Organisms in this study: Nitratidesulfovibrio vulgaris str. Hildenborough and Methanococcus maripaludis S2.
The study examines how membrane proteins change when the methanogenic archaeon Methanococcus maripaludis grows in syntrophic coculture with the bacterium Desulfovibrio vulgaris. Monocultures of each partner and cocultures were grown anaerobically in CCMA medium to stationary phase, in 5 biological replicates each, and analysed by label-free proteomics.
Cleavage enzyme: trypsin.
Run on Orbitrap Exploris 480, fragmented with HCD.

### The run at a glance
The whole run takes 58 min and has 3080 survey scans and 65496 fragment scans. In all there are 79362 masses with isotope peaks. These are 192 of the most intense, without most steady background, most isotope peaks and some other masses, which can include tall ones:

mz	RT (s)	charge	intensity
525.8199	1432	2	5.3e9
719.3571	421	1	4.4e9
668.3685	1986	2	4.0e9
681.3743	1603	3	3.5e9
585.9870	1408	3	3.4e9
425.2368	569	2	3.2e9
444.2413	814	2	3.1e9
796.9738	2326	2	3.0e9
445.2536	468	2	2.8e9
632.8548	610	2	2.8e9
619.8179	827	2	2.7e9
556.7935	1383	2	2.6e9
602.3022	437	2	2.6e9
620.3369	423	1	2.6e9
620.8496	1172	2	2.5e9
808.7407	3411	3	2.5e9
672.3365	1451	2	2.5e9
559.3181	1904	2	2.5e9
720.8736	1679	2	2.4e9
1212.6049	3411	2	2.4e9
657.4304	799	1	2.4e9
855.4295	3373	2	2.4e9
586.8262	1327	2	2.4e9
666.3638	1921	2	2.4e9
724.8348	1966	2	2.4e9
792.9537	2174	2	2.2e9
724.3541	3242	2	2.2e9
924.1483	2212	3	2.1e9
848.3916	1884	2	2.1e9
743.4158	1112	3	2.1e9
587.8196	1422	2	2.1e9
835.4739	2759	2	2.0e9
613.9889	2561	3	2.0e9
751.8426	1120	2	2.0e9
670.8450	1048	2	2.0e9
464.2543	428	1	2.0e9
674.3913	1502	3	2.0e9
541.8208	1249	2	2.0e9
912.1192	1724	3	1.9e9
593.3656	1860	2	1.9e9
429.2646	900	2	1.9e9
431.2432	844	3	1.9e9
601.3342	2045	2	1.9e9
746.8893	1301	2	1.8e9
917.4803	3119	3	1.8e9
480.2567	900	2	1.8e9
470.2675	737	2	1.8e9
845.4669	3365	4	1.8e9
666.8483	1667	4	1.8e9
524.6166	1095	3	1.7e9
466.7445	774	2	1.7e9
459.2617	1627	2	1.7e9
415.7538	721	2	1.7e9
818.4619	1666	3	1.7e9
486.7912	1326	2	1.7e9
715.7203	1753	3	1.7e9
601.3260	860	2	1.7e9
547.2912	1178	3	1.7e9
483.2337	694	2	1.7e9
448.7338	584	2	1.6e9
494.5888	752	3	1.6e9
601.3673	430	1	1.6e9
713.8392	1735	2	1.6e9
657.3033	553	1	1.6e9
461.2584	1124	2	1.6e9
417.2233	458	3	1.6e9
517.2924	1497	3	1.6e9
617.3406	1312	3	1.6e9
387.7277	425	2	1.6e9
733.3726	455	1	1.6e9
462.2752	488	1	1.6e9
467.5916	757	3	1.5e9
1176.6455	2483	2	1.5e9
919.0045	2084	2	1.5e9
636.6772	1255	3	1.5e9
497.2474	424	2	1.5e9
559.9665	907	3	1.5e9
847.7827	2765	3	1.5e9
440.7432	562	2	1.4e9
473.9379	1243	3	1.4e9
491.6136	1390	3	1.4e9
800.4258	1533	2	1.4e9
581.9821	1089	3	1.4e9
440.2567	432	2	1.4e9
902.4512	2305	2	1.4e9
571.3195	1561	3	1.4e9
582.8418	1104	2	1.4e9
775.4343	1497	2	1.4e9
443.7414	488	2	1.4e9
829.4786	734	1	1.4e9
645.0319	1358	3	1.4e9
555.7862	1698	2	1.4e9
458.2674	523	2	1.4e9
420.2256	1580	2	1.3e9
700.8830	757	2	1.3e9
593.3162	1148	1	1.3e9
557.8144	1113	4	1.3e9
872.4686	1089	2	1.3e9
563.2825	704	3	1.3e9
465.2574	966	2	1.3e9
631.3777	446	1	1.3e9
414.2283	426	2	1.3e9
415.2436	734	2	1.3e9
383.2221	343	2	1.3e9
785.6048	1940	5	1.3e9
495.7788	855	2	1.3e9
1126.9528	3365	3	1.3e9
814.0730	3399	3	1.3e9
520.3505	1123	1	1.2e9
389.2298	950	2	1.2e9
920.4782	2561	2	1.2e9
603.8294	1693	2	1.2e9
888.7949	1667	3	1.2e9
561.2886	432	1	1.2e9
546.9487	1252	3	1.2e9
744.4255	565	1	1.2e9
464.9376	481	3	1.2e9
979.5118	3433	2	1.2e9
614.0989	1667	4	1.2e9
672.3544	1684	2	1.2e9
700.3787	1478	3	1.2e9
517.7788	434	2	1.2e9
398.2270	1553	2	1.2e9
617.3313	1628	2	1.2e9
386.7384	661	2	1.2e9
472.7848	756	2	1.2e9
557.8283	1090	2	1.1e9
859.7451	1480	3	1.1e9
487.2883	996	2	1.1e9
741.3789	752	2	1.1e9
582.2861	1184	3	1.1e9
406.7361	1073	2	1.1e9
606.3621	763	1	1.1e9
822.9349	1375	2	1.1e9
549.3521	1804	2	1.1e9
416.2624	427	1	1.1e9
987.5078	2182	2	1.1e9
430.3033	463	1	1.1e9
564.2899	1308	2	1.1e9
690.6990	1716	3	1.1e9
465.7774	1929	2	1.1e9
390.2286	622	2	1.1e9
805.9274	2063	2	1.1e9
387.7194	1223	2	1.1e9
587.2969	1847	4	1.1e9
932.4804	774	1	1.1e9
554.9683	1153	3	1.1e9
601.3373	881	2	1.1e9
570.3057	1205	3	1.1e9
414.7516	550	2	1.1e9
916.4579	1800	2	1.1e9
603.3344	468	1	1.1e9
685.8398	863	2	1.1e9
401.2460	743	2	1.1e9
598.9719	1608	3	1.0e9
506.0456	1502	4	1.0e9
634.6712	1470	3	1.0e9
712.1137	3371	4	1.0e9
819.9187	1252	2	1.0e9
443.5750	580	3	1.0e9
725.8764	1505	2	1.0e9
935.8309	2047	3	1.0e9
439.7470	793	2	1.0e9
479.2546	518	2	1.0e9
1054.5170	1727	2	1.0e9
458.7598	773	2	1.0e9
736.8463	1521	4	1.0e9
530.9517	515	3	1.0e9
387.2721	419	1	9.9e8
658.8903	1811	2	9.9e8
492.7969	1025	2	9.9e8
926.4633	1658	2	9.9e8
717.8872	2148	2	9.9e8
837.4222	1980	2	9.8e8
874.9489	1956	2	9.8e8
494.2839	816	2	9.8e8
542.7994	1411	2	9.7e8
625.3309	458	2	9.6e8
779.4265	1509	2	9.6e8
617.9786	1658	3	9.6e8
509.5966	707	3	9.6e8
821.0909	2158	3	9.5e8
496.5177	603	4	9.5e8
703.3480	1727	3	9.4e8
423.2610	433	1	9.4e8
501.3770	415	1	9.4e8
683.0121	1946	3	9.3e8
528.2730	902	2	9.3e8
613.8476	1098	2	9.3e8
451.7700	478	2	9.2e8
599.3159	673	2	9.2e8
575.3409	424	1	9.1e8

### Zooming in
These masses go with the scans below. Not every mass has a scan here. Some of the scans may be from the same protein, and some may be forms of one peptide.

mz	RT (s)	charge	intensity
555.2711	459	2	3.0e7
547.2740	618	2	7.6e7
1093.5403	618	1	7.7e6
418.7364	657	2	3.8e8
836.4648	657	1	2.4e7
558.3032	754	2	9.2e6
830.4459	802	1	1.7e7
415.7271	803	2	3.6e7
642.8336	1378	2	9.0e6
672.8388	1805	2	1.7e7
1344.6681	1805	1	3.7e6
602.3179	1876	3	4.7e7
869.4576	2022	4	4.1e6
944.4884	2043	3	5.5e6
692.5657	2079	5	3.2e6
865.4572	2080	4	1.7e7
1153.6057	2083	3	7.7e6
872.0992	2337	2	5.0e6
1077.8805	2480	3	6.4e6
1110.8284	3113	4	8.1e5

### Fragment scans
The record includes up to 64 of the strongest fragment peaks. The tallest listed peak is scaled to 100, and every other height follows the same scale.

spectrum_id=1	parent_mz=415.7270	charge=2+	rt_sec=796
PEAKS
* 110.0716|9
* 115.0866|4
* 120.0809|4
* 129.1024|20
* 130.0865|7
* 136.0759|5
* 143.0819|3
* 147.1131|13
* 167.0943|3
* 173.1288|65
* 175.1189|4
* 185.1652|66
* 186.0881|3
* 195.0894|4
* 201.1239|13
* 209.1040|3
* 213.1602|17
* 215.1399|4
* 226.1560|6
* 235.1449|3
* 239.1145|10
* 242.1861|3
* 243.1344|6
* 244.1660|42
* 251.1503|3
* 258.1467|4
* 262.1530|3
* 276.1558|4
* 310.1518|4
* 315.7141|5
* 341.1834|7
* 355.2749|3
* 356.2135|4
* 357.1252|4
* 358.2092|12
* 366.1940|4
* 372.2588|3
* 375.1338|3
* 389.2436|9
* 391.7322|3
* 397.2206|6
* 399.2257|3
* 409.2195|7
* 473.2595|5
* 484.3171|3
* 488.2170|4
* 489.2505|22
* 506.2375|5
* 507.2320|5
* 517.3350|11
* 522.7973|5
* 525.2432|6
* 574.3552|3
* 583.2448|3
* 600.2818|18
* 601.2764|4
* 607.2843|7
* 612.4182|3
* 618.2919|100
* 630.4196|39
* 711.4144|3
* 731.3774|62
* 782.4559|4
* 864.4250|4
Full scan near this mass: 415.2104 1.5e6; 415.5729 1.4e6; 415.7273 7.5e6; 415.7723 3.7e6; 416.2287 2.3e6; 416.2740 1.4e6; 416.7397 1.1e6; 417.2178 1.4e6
Hits:
* VLEMNPK (99%)
From: ATP binding putative nickel incorporation protein (MMP0271, Q6M0J9)
Marked peaks: 618.29 (y5), 185.17 (a2), 731.38 (y6), 244.17 (y2), 489.25 (y4), 129.10 (y1-H2O), 600.28 (y5-H2O), 213.16 (b2), 147.11 (y1), 358.21 (y3), 341.18 (y3-NH3), 130.09 (y1-NH3), 243.13 (internal-LE), 226.16 (y2-H2O), 488.22 (internal-LEMN), 215.14 (internal-LE-CO), 366.19 (y6^2+), 357.13 (internal-EMN-H2O), 375.13 (internal-EMN)

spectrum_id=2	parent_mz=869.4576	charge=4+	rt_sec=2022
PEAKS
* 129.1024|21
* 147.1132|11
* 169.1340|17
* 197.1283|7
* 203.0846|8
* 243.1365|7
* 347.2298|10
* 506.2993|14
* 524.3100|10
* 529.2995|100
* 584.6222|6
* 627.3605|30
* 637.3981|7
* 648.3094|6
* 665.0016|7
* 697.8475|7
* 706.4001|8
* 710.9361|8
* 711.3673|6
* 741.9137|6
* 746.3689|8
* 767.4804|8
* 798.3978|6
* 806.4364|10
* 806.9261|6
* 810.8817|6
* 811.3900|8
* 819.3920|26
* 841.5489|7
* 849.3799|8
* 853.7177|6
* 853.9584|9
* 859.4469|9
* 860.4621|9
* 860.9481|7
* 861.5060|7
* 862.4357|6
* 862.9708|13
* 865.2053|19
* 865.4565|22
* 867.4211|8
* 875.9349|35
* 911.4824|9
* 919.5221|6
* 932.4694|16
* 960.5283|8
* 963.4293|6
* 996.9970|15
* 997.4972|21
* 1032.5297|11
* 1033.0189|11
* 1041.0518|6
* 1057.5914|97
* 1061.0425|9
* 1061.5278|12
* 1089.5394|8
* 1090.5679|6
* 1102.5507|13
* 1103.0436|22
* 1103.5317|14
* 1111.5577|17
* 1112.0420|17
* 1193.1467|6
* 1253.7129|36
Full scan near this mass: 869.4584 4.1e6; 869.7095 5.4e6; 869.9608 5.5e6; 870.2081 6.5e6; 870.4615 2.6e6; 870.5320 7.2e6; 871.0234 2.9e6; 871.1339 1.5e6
Hits:
* M(+15.99)MKAEELNKGFVNEIIEAGTPVPGEKEVASLK (55%)
* MM(+15.99)KAEELNKGFVNEIIEAGTPVPGEKEVASLK (35%)
Too few site-determining ions to place the modification firmly.
From: H(2)/formate:CoB-CoM heterodisulfide,ferredoxin reductase subunit C2 (hdrC2, Q6LYD7)
Marked peaks (top candidate): 529.30 (y10^2+), 1057.59 (y10), 1253.71 (y12), 875.93 (b15^2+), 627.36 (y12^2+), 819.39 (b14^2+), 1103.04 (b20-NH3^2+), 865.46 (p-NH3^4+ isotope), 129.10 (y1-H2O), 997.50 (b17^2+ isotope), 865.21 (p-NH3^4+), 169.13 (internal-PV-CO), 1111.56 (b20^2+), 932.47 (b16^2+), 997.00 (b17^2+), 1102.55 (b20-H2O^2+), 862.97 (y17^2+), 147.11 (y1), 1032.53 (b18^2+), 347.23 (y3), 806.44 (y16^2+), 1061.04 (b19^2+), 853.96 (y17-H2O^2+), 867.42 (b15-NH3^2+), 849.38 (b7), 960.53 (y9), 706.40 (y14^2+), 811.39 (b14-NH3^2+ isotope), 197.13 (internal-PV), 243.14 (internal-EL), 697.85 (b12^2+), 665.00 (b17^3+), 1041.05 (y20^2+), 810.88 (b14-NH3^2+), 963.43 (b8), 648.31 (b11^2+), 741.91 (y15^2+), 919.52 (y18^2+)

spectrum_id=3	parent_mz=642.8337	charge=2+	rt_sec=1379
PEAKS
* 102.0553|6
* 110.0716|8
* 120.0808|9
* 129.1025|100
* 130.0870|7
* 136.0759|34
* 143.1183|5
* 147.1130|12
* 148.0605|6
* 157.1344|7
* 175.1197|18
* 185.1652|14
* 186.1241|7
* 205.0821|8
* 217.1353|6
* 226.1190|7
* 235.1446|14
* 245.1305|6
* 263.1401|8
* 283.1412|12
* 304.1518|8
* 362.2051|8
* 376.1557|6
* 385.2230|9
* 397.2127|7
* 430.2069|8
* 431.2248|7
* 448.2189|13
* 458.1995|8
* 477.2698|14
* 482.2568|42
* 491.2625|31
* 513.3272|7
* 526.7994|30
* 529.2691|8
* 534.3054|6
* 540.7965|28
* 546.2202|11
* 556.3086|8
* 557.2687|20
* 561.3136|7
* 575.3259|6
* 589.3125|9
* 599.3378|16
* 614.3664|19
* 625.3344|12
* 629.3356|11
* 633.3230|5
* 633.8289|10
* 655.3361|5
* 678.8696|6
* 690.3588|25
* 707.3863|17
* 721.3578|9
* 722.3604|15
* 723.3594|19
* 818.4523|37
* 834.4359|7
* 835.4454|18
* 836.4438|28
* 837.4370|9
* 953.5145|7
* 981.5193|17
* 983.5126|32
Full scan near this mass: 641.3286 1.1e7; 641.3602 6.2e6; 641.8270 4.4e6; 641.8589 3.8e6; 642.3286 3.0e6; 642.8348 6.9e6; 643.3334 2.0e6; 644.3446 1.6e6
Hits:
* RIDGFTKYVGE (99%)
From: ATP binding putative nickel incorporation protein (MMP0271, Q6M0J9)
Marked peaks: 482.26 (b8-H2O^2+), 818.45 (b7), 136.08 (immonium Y), 491.26 (b8^2+), 540.80 (b9^2+), 690.36 (b6), 981.52 (b8), 633.83 (p-H2O^2+), 120.08 (immonium F), 589.31 (b5), 385.22 (b3), 205.08 (y2), 304.15 (y3), 561.31 (a5), 102.06 (immonium E), 148.06 (y1)

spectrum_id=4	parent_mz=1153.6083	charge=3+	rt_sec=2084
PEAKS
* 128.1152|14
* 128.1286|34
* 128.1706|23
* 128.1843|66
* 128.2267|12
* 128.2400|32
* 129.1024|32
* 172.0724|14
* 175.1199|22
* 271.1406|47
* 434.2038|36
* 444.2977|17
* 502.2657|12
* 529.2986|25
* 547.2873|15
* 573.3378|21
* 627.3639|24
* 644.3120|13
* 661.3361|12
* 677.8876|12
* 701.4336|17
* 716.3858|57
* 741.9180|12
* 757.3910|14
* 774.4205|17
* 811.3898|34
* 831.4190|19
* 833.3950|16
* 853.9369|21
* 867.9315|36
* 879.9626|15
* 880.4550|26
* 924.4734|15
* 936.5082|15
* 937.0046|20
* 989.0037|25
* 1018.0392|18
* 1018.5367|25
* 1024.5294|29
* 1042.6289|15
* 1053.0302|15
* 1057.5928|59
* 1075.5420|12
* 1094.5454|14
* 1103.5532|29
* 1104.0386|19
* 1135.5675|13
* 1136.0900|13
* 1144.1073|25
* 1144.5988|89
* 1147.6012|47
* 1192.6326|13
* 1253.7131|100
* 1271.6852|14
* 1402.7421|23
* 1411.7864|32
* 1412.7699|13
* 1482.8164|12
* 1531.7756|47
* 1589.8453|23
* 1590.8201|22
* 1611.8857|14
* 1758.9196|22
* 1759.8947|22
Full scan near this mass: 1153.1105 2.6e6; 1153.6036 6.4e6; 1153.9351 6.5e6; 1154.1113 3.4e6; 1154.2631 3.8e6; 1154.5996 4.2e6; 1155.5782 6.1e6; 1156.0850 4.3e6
Hits:
* MMKAEELNKGFVNEIIEAGTPVPGEKEVASLK (90%)
From: H(2)/formate:CoB-CoM heterodisulfide,ferredoxin reductase subunit C2 (hdrC2, Q6LYD7)
Marked peaks: 1253.71 (y12), 1057.59 (y10), 1147.60 (p-H2O^3+), 867.93 (b15^2+), 811.39 (b14^2+), 1411.79 (y14), 129.10 (y1-H2O), 1024.53 (b18^2+), 1103.55 (b20^2+), 989.00 (b17^2+), 529.30 (y10^2+), 627.36 (y12^2+), 1589.85 (y30-H2O^2+), 833.40 (b7), 1053.03 (b19^2+), 924.47 (b16^2+), 1094.55 (b20-H2O^2+), 1611.89 (y16), 1192.63 (y23^2+), 677.89 (y13^2+), 1482.82 (y15), 741.92 (y15^2+), 1075.54 (b9)

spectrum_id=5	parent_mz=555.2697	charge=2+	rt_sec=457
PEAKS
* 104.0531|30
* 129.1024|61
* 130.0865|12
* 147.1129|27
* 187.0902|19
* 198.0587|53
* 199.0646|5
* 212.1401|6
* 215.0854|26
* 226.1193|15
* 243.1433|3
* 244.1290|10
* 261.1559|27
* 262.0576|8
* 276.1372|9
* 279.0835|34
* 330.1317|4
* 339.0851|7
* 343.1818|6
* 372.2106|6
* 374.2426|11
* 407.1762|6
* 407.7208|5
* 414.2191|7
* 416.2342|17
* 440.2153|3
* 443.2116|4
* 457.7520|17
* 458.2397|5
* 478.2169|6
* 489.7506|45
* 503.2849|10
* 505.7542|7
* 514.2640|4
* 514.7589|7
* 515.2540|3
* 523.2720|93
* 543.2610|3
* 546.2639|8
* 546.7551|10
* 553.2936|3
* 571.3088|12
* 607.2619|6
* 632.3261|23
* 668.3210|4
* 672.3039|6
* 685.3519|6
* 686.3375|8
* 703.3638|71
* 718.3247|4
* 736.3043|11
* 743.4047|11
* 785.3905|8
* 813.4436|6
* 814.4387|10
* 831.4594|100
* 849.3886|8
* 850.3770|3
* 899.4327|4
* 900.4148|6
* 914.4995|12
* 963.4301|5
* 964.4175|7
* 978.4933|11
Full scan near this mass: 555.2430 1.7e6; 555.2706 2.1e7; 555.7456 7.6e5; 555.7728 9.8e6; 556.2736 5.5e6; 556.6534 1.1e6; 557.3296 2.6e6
Hits:
* MM(+15.99)KAEELNK (99%)
From: H(2)/formate:CoB-CoM heterodisulfide,ferredoxin reductase subunit C2 (hdrC2, Q6LYD7)
Marked peaks: 831.46 (y7), 523.27 (p-CH4SO^2+), 703.36 (y6), 129.10 (y1-H2O), 489.75 (y8^2+), 279.08 (b2), 104.05 (immonium M), 261.16 (y2), 147.11 (y1), 215.09 (b2-CH4SO), 632.33 (y5), 416.23 (y7^2+), 457.75 (y8-CH4SO^2+), 914.50 (y8-CH4SO), 130.09 (y1-NH3), 978.49 (y8), 374.24 (y3), 736.30 (b6), 503.28 (y4), 546.76 (p-NH3^2+), 814.44 (y7-NH3), 244.13 (y2-NH3), 276.14 (internal-M(+15.99)K), 785.39 (b7-CH4SO), 849.39 (b7), 546.26 (p-H2O^2+), 686.34 (y6-NH3), 414.22 (b4-CH4SO), 672.30 (b6-CH4SO), 478.22 (b4), 343.18 (y6-H2O^2+), 407.18 (b3), 685.35 (y6-H2O), 813.44 (y7-H2O), 607.26 (b5), 963.43 (b8), 407.72 (y7-NH3^2+), 443.21 (internal-AEEL), 330.13 (internal-AEE), 899.43 (b8-CH4SO), 243.14 (y4-H2O^2+), 543.26 (b5-CH4SO)

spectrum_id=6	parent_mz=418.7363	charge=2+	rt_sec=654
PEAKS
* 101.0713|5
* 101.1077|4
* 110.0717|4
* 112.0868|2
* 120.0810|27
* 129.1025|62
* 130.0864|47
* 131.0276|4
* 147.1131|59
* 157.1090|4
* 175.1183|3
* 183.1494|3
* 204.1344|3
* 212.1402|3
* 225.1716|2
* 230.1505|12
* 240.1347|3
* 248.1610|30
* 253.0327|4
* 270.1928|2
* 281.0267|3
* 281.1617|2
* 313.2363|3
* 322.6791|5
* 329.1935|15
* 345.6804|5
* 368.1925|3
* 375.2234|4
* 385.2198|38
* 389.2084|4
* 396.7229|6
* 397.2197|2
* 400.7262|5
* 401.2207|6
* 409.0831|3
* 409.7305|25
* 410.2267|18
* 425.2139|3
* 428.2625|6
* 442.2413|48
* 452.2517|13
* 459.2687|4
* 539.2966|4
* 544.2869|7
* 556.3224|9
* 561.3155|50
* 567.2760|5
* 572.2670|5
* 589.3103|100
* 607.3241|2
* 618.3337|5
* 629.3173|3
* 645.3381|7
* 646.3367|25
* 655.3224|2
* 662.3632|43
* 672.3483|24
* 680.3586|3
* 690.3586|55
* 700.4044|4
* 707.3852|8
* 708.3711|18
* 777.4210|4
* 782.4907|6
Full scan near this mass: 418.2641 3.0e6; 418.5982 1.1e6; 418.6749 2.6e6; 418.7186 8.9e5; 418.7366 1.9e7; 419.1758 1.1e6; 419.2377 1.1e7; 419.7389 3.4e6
Against scan 3, the neutral mass is about 448.19 Da lighter. Recurring here: that scan's b3, b5 and b6.
Hits:
* RIDGFTK (99%)
From: ATP binding putative nickel incorporation protein (MMP0271, Q6M0J9)
Marked peaks: 589.31 (b5), 129.10 (y1-H2O), 147.11 (y1), 690.36 (b6), 561.32 (a5), 442.24 (b4), 130.09 (y1-NH3), 662.36 (a6), 385.22 (b3), 248.16 (y2), 120.08 (immonium F), 409.73 (p-H2O^2+), 672.35 (b6-H2O), 410.23 (p-NH3^2+), 452.25 (y4), 230.15 (y2-H2O), 345.68 (b6^2+), 567.28 (y5), 101.11 (immonium K), 680.36 (y6), 425.21 (b4-NH3), 368.19 (b3-NH3), 112.09 (immonium R-NH3), 270.19 (b2)

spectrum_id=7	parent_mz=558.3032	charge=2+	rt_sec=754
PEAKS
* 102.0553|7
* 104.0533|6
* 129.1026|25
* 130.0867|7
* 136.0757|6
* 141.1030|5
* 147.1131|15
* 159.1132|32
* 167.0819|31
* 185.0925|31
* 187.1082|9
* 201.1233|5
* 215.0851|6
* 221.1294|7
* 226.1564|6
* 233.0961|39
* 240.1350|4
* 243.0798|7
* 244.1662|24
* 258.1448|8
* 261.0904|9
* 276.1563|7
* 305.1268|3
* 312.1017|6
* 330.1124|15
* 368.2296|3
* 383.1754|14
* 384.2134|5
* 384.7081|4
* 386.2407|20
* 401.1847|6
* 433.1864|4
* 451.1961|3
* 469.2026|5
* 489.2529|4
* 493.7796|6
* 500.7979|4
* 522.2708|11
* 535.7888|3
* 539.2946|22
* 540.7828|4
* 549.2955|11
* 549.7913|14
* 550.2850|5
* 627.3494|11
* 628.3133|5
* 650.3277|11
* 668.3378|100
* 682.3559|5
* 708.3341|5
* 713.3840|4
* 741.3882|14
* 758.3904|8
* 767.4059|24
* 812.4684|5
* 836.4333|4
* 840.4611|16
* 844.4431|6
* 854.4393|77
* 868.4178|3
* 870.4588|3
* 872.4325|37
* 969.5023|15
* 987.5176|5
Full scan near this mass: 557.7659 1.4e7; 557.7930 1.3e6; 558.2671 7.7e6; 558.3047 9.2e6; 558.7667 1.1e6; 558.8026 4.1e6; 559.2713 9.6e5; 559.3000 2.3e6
Compared with scan 1, this peptide measures about 285.15 Da heavier. Shared peaks include that scan's y1, y2 and y4.
Hits:
* ERVLEMNPK (65%)
From: ATP binding putative nickel incorporation protein (MMP0271, Q6M0J9), if the peptide is right
Marked peaks: 872.43 (b7), 129.10 (y1-H2O), 244.17 (y2), 147.11 (y1), 549.79 (p-NH3^2+), 627.35 (b5), 549.30 (p-H2O^2+), 758.39 (b6), 102.06 (a1), 130.09 (y1-NH3), 104.05 (immonium M), 844.44 (a7), 226.16 (y2-H2O), 493.78 (y8^2+), 489.25 (y4)

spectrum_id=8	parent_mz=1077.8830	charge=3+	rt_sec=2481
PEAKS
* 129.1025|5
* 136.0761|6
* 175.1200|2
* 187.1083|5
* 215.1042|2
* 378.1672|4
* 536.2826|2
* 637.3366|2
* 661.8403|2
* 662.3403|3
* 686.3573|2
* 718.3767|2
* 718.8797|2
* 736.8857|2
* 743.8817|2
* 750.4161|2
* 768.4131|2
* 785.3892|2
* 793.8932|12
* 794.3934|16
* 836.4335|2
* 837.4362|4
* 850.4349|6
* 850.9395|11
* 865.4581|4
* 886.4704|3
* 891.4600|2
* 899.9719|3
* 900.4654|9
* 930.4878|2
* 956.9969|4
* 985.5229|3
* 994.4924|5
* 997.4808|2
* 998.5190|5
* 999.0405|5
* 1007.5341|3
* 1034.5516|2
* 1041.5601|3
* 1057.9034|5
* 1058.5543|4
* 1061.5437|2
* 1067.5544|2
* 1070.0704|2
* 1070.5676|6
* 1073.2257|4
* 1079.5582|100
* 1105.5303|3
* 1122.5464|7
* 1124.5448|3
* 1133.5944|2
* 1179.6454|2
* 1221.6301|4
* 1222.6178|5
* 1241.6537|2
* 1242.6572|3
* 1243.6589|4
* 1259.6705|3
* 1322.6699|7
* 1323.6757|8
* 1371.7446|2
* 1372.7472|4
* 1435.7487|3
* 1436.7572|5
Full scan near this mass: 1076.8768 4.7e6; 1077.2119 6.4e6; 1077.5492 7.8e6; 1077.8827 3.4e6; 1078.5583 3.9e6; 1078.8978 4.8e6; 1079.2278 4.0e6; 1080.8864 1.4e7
Hits: no confident match
Part of the spectrum fits: DVYSGLDKHLIETDLVLTVQEDITNM(+15.99)KK [z=3] - 215.10 (b2), 378.17 (b3), 536.28 (y4), 637.34 (y5), 750.42 (y6), 994.49 (y8), 1122.55 (y9), 1241.65 (b11), 1322.67 (y11), 1435.75 (y12)

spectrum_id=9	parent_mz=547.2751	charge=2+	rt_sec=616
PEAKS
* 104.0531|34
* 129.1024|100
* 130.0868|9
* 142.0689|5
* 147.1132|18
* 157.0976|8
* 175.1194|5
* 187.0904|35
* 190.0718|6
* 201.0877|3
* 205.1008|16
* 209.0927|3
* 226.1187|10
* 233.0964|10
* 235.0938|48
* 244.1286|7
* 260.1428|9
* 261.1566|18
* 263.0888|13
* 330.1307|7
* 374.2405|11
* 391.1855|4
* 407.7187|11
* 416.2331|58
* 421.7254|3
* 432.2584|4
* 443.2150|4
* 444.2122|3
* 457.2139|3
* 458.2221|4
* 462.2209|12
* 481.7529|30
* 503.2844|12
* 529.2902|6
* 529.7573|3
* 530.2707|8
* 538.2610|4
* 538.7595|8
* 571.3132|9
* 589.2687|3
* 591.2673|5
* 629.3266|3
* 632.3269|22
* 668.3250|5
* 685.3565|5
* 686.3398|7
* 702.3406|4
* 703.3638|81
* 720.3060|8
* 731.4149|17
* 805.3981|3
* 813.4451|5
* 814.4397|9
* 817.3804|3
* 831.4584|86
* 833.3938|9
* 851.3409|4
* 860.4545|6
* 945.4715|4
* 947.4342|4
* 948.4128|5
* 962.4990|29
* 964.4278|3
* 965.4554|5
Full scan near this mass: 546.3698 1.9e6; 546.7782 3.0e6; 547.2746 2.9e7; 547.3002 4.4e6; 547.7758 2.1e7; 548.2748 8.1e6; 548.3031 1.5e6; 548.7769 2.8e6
Relative to scan 5, this peptide measures about 15.99 Da lighter. Recurring here: that scan's y1, y2, y3, y4, y5, y6, y7 and y7^2+. Shifted by that mass: that scan's b2 to 263.09, b3 to 391.19, b4 to 462.22, b5 to 591.27, b6 to 720.31.
Hits:
* MMKAEELNK (99%)
From: H(2)/formate:CoB-CoM heterodisulfide,ferredoxin reductase subunit C2 (hdrC2, Q6LYD7)
Marked peaks: 129.10 (y1-H2O), 831.46 (y7), 703.36 (y6), 416.23 (y7^2+), 235.09 (a2), 104.05 (immonium M), 481.75 (y8^2+), 962.50 (y8), 632.33 (y5), 147.11 (y1), 261.16 (y2), 263.09 (b2), 462.22 (b4), 503.28 (y4), 407.72 (y7-NH3^2+), 374.24 (y3), 130.09 (y1-NH3), 814.44 (y7-NH3), 260.14 (internal-MK), 833.39 (b7), 538.76 (p-NH3^2+), 720.31 (b6), 686.34 (y6-NH3), 330.13 (internal-AEE), 244.13 (y2-NH3), 591.27 (b5), 685.36 (y6-H2O), 813.45 (y7-H2O), 945.47 (y8-NH3), 458.22 (internal-KAEE), 443.22 (internal-AEEL), 947.43 (b8), 391.19 (b3), 444.21 (b4-H2O), 805.40 (a7), 201.09 (internal-AE)

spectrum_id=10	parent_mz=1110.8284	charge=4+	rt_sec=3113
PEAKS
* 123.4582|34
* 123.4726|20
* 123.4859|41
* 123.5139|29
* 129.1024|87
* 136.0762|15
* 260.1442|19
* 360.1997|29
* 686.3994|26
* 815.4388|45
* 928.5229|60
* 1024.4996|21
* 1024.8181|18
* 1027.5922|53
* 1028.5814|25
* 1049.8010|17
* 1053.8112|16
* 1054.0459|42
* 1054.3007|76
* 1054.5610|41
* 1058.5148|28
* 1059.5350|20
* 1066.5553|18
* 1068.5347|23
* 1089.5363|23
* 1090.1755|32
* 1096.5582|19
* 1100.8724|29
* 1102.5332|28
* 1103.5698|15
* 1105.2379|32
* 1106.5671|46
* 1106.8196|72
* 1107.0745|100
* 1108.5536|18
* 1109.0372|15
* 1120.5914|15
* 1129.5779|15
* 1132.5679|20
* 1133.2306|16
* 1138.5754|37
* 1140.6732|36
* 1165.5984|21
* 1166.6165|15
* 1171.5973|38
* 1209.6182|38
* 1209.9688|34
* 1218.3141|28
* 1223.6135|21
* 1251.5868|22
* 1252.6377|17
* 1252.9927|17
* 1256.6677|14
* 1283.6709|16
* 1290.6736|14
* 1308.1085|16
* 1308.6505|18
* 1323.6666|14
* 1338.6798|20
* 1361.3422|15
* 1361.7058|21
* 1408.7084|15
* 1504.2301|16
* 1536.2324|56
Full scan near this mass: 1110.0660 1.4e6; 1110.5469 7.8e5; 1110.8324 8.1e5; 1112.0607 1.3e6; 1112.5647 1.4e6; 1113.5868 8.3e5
Hits: unknown

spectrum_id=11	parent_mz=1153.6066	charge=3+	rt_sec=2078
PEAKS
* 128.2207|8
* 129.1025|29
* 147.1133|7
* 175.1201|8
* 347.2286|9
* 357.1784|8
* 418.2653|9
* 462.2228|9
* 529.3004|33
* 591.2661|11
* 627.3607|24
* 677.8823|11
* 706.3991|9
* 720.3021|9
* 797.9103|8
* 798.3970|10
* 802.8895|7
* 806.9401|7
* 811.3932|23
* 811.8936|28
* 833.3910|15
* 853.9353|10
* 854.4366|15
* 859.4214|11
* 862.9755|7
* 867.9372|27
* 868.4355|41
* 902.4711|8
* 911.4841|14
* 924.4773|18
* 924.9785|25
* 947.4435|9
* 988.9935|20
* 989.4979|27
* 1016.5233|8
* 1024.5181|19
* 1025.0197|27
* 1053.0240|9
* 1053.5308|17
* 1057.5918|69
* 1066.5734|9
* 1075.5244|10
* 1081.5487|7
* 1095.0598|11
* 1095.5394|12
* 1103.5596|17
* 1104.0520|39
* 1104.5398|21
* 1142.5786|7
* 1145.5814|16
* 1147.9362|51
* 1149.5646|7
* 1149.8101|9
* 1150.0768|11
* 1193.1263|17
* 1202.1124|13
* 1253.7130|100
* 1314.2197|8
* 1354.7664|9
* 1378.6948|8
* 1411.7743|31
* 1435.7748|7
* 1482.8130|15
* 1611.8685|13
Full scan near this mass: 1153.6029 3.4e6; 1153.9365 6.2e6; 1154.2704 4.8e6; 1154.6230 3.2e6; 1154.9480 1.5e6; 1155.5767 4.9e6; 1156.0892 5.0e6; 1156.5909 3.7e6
Same precursor as scan 4 and at about the same time. Recurring here: scan 4's y10, y10^2+, y12, y12^2+, y13^2+, y14, y15 and y16.
Hits:
* MMKAEELNKGFVNEIIEAGTPVPGEKEVASLK (99%)
From: H(2)/formate:CoB-CoM heterodisulfide,ferredoxin reductase subunit C2 (hdrC2, Q6LYD7)
Marked peaks: 1253.71 (y12), 1057.59 (y10), 1147.94 (p-NH3^3+), 868.44 (b15^2+ isotope), 1104.05 (b20^2+ isotope), 529.30 (y10^2+), 1411.77 (y14), 129.10 (y1-H2O), 811.89 (b14^2+ isotope), 867.94 (b15^2+), 1025.02 (b18^2+ isotope), 989.50 (b17^2+ isotope), 924.98 (b16^2+ isotope), 627.36 (y12^2+), 811.39 (b14^2+), 988.99 (b17^2+), 1024.52 (b18^2+), 924.48 (b16^2+), 1053.53 (b19^2+ isotope), 1103.56 (b20^2+), 833.39 (b7), 1482.81 (y15), 1611.87 (y16), 859.42 (b15-NH3^2+), 591.27 (b5), 677.88 (y13^2+), 1075.52 (b9), 462.22 (b4), 947.44 (b8), 720.30 (b6), 347.23 (y3), 418.27 (y4), 1354.77 (y13), 1053.02 (b19^2+), 706.40 (y14^2+), 1378.69 (b12), 357.18 (internal-ELN), 797.91 (y16-NH3^2+), 147.11 (y1), 862.98 (y17^2+), 802.89 (b14-NH3^2+)

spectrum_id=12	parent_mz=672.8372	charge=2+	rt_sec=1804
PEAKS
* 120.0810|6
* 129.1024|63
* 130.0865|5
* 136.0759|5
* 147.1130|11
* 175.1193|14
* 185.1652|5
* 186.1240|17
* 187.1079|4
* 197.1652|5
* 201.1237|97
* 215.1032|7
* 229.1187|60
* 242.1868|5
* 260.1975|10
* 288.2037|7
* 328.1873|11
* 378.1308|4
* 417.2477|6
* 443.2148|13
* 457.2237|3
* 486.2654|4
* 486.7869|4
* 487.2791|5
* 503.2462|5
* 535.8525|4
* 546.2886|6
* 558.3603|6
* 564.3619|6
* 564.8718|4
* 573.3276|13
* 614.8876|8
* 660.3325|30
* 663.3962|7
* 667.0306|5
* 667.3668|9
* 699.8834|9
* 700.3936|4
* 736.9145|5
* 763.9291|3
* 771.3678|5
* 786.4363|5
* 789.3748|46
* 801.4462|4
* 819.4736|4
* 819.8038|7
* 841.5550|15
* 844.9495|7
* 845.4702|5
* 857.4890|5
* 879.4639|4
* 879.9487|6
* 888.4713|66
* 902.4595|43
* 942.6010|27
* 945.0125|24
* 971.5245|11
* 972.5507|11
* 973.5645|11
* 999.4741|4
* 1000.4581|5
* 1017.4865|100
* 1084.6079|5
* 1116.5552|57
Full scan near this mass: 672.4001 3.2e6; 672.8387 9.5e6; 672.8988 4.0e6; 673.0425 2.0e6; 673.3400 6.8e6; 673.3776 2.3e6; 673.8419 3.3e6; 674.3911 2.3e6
Hits:
* DIVDLENEELR (99%)
From: ATP binding putative nickel incorporation protein (MMP0271, Q6M0J9)
Marked peaks: 1017.49 (y8), 201.12 (a2), 229.12 (b2), 1116.56 (y9), 789.37 (y6), 902.46 (y7), 660.33 (y5), 175.12 (y1), 443.21 (b4), 328.19 (b3), 215.10 (internal-VD), 288.20 (y2), 546.29 (y4), 417.25 (y3), 1000.46 (y8-NH3), 771.37 (y6-H2O), 999.47 (y8-H2O), 187.11 (internal-VD-CO)
Likely interfering peptide: DTGKTGLIANILK [z=2] - 147.11 (y1), 260.20 (y2), 503.25 (b5), 558.36 (y5), 786.44 (b8), 841.56 (y8), 942.60 (y9), 1084.61 (b11)

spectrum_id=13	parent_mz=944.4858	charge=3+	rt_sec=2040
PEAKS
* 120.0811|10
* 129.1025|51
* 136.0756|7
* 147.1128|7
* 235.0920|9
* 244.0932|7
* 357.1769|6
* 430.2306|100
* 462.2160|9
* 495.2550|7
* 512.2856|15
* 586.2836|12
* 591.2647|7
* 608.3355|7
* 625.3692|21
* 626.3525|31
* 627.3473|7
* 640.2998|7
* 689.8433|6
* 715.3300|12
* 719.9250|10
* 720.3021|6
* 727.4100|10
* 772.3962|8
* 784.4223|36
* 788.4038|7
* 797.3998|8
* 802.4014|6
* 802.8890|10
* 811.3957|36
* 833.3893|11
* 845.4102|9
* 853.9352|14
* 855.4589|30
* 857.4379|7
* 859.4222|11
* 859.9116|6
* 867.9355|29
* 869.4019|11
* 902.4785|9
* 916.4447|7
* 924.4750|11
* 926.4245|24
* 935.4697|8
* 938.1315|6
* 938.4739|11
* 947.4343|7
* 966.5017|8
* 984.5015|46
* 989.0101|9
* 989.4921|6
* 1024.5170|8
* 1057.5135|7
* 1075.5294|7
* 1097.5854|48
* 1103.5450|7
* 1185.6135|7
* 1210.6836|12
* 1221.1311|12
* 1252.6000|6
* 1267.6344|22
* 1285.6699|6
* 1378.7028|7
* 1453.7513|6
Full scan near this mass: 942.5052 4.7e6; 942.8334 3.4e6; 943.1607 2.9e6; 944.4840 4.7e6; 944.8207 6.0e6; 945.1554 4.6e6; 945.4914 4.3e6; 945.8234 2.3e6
Compared with scan 11, this peptide measures about 627.36 Da lighter. Shared peaks include that scan's b12, b14^2+, b15^2+, b16^2+, b17^2+, b18^2+, b20^2+ and y1. Shifted by that mass: that scan's y10 to 430.23 (y4 here), y12 to 626.35 (y6 here), y13 to 727.41 (y7 here), y14 to 784.42 (y8 here), y15 to 855.46 (y9 here).
Hits:
* MMKAEELNKGFVNEIIEAGTPVPGEK (99%)
From: H(2)/formate:CoB-CoM heterodisulfide,ferredoxin reductase subunit C2 (hdrC2, Q6LYD7)
Marked peaks: 430.23 (y4), 129.10 (y1-H2O), 1097.59 (y11), 984.50 (y10), 811.40 (b14^2+), 784.42 (y8), 626.35 (y6), 855.46 (y9), 867.94 (b15^2+), 1210.68 (y12), 1221.13 (y23^2+), 924.48 (b16^2+), 938.47 (p-H2O^3+), 859.42 (b15-NH3^2+), 833.39 (b7), 802.89 (b14-NH3^2+), 120.08 (immonium F), 727.41 (y7), 462.22 (b4), 989.01 (b17^2+), 235.09 (a2), 1024.52 (b18^2+), 966.50 (y10-H2O), 947.43 (b8), 591.26 (b5), 244.09 (internal-NE), 1378.70 (b12), 1057.51 (b9-H2O), 1185.61 (y22^2+), 1103.55 (b20^2+), 608.34 (y6-H2O), 147.11 (y1), 1075.53 (b9), 720.30 (b6), 357.18 (internal-ELN), 1453.75 (y14), 689.84 (b12^2+)

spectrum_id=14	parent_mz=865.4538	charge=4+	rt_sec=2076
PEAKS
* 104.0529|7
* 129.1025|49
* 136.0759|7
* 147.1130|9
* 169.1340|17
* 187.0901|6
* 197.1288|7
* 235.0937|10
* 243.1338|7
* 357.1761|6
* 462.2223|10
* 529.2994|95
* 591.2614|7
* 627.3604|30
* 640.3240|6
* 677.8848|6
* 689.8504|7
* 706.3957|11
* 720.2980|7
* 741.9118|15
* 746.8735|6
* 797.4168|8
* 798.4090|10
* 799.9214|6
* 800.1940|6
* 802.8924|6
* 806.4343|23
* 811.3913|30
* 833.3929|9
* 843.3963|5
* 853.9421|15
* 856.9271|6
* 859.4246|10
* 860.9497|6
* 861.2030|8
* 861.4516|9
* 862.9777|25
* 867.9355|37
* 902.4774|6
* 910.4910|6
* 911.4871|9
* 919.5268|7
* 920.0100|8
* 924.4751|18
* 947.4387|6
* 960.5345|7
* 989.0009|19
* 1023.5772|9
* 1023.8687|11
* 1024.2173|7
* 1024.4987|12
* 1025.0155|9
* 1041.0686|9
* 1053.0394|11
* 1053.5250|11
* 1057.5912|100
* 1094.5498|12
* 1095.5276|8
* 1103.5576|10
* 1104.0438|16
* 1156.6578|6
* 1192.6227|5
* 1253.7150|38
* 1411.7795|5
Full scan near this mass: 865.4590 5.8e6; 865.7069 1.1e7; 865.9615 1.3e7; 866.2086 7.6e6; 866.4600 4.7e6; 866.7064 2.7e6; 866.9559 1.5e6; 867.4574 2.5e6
Same neutral mass as scan 11, in a different charge state and at about the same time. The peaks in common include that scan's y10, y10^2+, y12, y12^2+, y13^2+, y14, y14^2+ and y17^2+.
Hits:
* MMKAEELNKGFVNEIIEAGTPVPGEKEVASLK (99%)
From: H(2)/formate:CoB-CoM heterodisulfide,ferredoxin reductase subunit C2 (hdrC2, Q6LYD7)
Marked peaks: 1057.59 (y10), 529.30 (y10^2+), 129.10 (y1-H2O), 1253.72 (y12), 867.94 (b15^2+), 627.36 (y12^2+), 811.39 (b14^2+), 862.98 (y17^2+), 806.43 (y16^2+), 989.00 (b17^2+), 924.48 (b16^2+), 169.13 (internal-PV-CO), 741.91 (y15^2+), 1024.50 (b18^2+), 1094.55 (b20-H2O^2+), 1053.04 (b19^2+), 706.40 (y14^2+), 235.09 (a2), 462.22 (b4), 1103.56 (b20^2+), 859.42 (b15-NH3^2+), 147.11 (y1), 861.45 (p-NH3^4+ isotope), 833.39 (b7), 1041.07 (y20^2+), 797.42 (y16-H2O^2+), 861.20 (p-NH3^4+), 197.13 (internal-PV), 919.53 (y18^2+), 243.13 (internal-EL), 689.85 (b12^2+), 591.26 (b5), 960.53 (y9), 720.30 (b6), 104.05 (immonium M), 677.88 (y13^2+), 357.18 (internal-ELN), 187.09 (b3-H2O^2+), 947.44 (b8), 640.32 (b11^2+), 746.87 (b13^2+), 860.95 (p-H2O^4+), 1156.66 (y11), 1192.62 (y23^2+), 1411.78 (y14)

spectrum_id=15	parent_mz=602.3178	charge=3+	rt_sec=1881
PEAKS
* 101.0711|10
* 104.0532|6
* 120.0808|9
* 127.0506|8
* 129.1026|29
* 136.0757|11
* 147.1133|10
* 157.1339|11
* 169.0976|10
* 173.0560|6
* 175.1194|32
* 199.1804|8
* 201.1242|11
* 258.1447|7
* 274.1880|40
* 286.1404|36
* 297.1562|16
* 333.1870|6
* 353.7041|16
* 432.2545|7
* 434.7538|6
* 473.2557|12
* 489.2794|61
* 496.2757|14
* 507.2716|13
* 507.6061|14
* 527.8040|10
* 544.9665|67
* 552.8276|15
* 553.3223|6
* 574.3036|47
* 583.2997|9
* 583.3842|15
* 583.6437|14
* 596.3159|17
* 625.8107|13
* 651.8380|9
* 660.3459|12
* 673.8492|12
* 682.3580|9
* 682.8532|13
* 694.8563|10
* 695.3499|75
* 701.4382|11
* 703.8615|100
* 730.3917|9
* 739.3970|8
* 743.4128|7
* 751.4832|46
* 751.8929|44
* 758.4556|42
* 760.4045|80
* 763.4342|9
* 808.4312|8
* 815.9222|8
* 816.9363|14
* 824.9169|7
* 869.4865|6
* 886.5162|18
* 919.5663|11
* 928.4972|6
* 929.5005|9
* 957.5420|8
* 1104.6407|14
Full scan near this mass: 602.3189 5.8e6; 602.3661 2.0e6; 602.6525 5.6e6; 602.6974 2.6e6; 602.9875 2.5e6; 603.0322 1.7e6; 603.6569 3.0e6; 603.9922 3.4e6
Hits:
* GDIISQAEREVFRER (99%)
From: ATP binding putative nickel incorporation protein (MMP0271, Q6M0J9)
Marked peaks: 703.86 (y11^2+), 760.40 (y12^2+), 695.35 (y11-NH3^2+), 544.97 (y13^3+), 751.89 (y12-NH3^2+), 286.14 (b3), 175.12 (y1), 596.32 (y9^2+), 353.70 (y5^2+), 507.61 (y12^3+ isotope), 496.28 (y7^2+), 507.27 (y12^3+), 660.35 (y10^2+), 201.12 (internal-IS), 694.86 (y11-H2O^2+), 101.07 (immonium Q), 120.08 (immonium F), 651.84 (y10-NH3^2+), 815.92 (b14^2+), 808.43 (y13-NH3^2+), 258.14 (a3), 173.06 (b2)
Likely interfering peptide: KLDILPAPAQGVIGVASR [z=3] - 333.19 (y3), 432.25 (y4), 489.28 (y5), 583.38 (b5), 758.46 (y8), 886.52 (y9), 919.57 (b9), 1104.64 (b11)

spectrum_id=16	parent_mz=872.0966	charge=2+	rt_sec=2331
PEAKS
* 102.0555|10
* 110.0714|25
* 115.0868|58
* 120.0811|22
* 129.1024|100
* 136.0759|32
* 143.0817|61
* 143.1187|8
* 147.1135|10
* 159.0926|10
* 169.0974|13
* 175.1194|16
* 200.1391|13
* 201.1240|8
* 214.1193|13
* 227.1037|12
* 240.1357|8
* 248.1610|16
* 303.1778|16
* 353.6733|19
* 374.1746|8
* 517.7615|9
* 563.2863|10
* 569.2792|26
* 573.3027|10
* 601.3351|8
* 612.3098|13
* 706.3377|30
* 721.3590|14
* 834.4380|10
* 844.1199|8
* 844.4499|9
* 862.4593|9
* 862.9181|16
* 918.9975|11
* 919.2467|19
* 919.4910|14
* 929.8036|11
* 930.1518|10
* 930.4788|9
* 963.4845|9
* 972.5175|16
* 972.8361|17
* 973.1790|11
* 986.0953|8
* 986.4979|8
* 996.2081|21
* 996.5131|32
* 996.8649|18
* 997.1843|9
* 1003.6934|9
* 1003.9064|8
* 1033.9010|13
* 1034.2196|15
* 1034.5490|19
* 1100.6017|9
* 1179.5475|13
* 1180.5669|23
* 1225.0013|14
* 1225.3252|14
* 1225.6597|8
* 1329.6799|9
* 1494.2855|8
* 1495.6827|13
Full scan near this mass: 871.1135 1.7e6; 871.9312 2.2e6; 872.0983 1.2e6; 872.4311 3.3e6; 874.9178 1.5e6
Hits: no reliable match

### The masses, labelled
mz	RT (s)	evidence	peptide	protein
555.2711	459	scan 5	MM(+15.99)KAEELNK	hdrC2
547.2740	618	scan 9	MMKAEELNK	hdrC2
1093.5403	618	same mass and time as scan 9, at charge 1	MMKAEELNK	hdrC2
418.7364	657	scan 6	RIDGFTK	ATP binding putative nickel incorporation protein (Q6M0J9)
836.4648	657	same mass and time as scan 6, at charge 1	RIDGFTK	ATP binding putative nickel incorporation protein (Q6M0J9)
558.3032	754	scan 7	ERVLEMNPK (uncertain)	ATP binding putative nickel incorporation protein (Q6M0J9), if the peptide is right
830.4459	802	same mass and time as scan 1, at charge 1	VLEMNPK	ATP binding putative nickel incorporation protein (Q6M0J9)
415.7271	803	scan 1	VLEMNPK	ATP binding putative nickel incorporation protein (Q6M0J9)
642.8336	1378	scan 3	RIDGFTKYVGE	ATP binding putative nickel incorporation protein (Q6M0J9)
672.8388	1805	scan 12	DIVDLENEELR	ATP binding putative nickel incorporation protein (Q6M0J9)
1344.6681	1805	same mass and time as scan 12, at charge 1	DIVDLENEELR	ATP binding putative nickel incorporation protein (Q6M0J9)
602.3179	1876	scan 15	GDIISQAEREVFRER	ATP binding putative nickel incorporation protein (Q6M0J9)
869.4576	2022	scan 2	M(+15.99)MKAEELNKGFVNEIIEAGTPVPGEKEVASLK (site uncertain)	hdrC2
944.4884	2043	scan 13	MMKAEELNKGFVNEIIEAGTPVPGEK	hdrC2
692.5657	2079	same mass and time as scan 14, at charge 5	MMKAEELNKGFVNEIIEAGTPVPGEKEVASLK	hdrC2
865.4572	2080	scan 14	MMKAEELNKGFVNEIIEAGTPVPGEKEVASLK	hdrC2
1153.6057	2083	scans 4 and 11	MMKAEELNKGFVNEIIEAGTPVPGEKEVASLK	hdrC2
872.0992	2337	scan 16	unlabelled	-
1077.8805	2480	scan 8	unlabelled	-
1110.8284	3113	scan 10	unlabelled	-

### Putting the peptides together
- Scans 1, 3, 6, 12 and 15: 5 peptides of ATP binding putative nickel incorporation protein (MMP0271, Q6M0J9). These scans cover residues 137-158, 184-194 and 222-232 of its 232 residues. Scan 7 may belong here too.
- Scans 2, 4, 5, 9, 11, 13 and 14: 3 peptides of H(2)/formate:CoB-CoM heterodisulfide,ferredoxin reductase subunit C2 (hdrC2, Q6LYD7). These scans cover residues 1-32 of its 184 residues.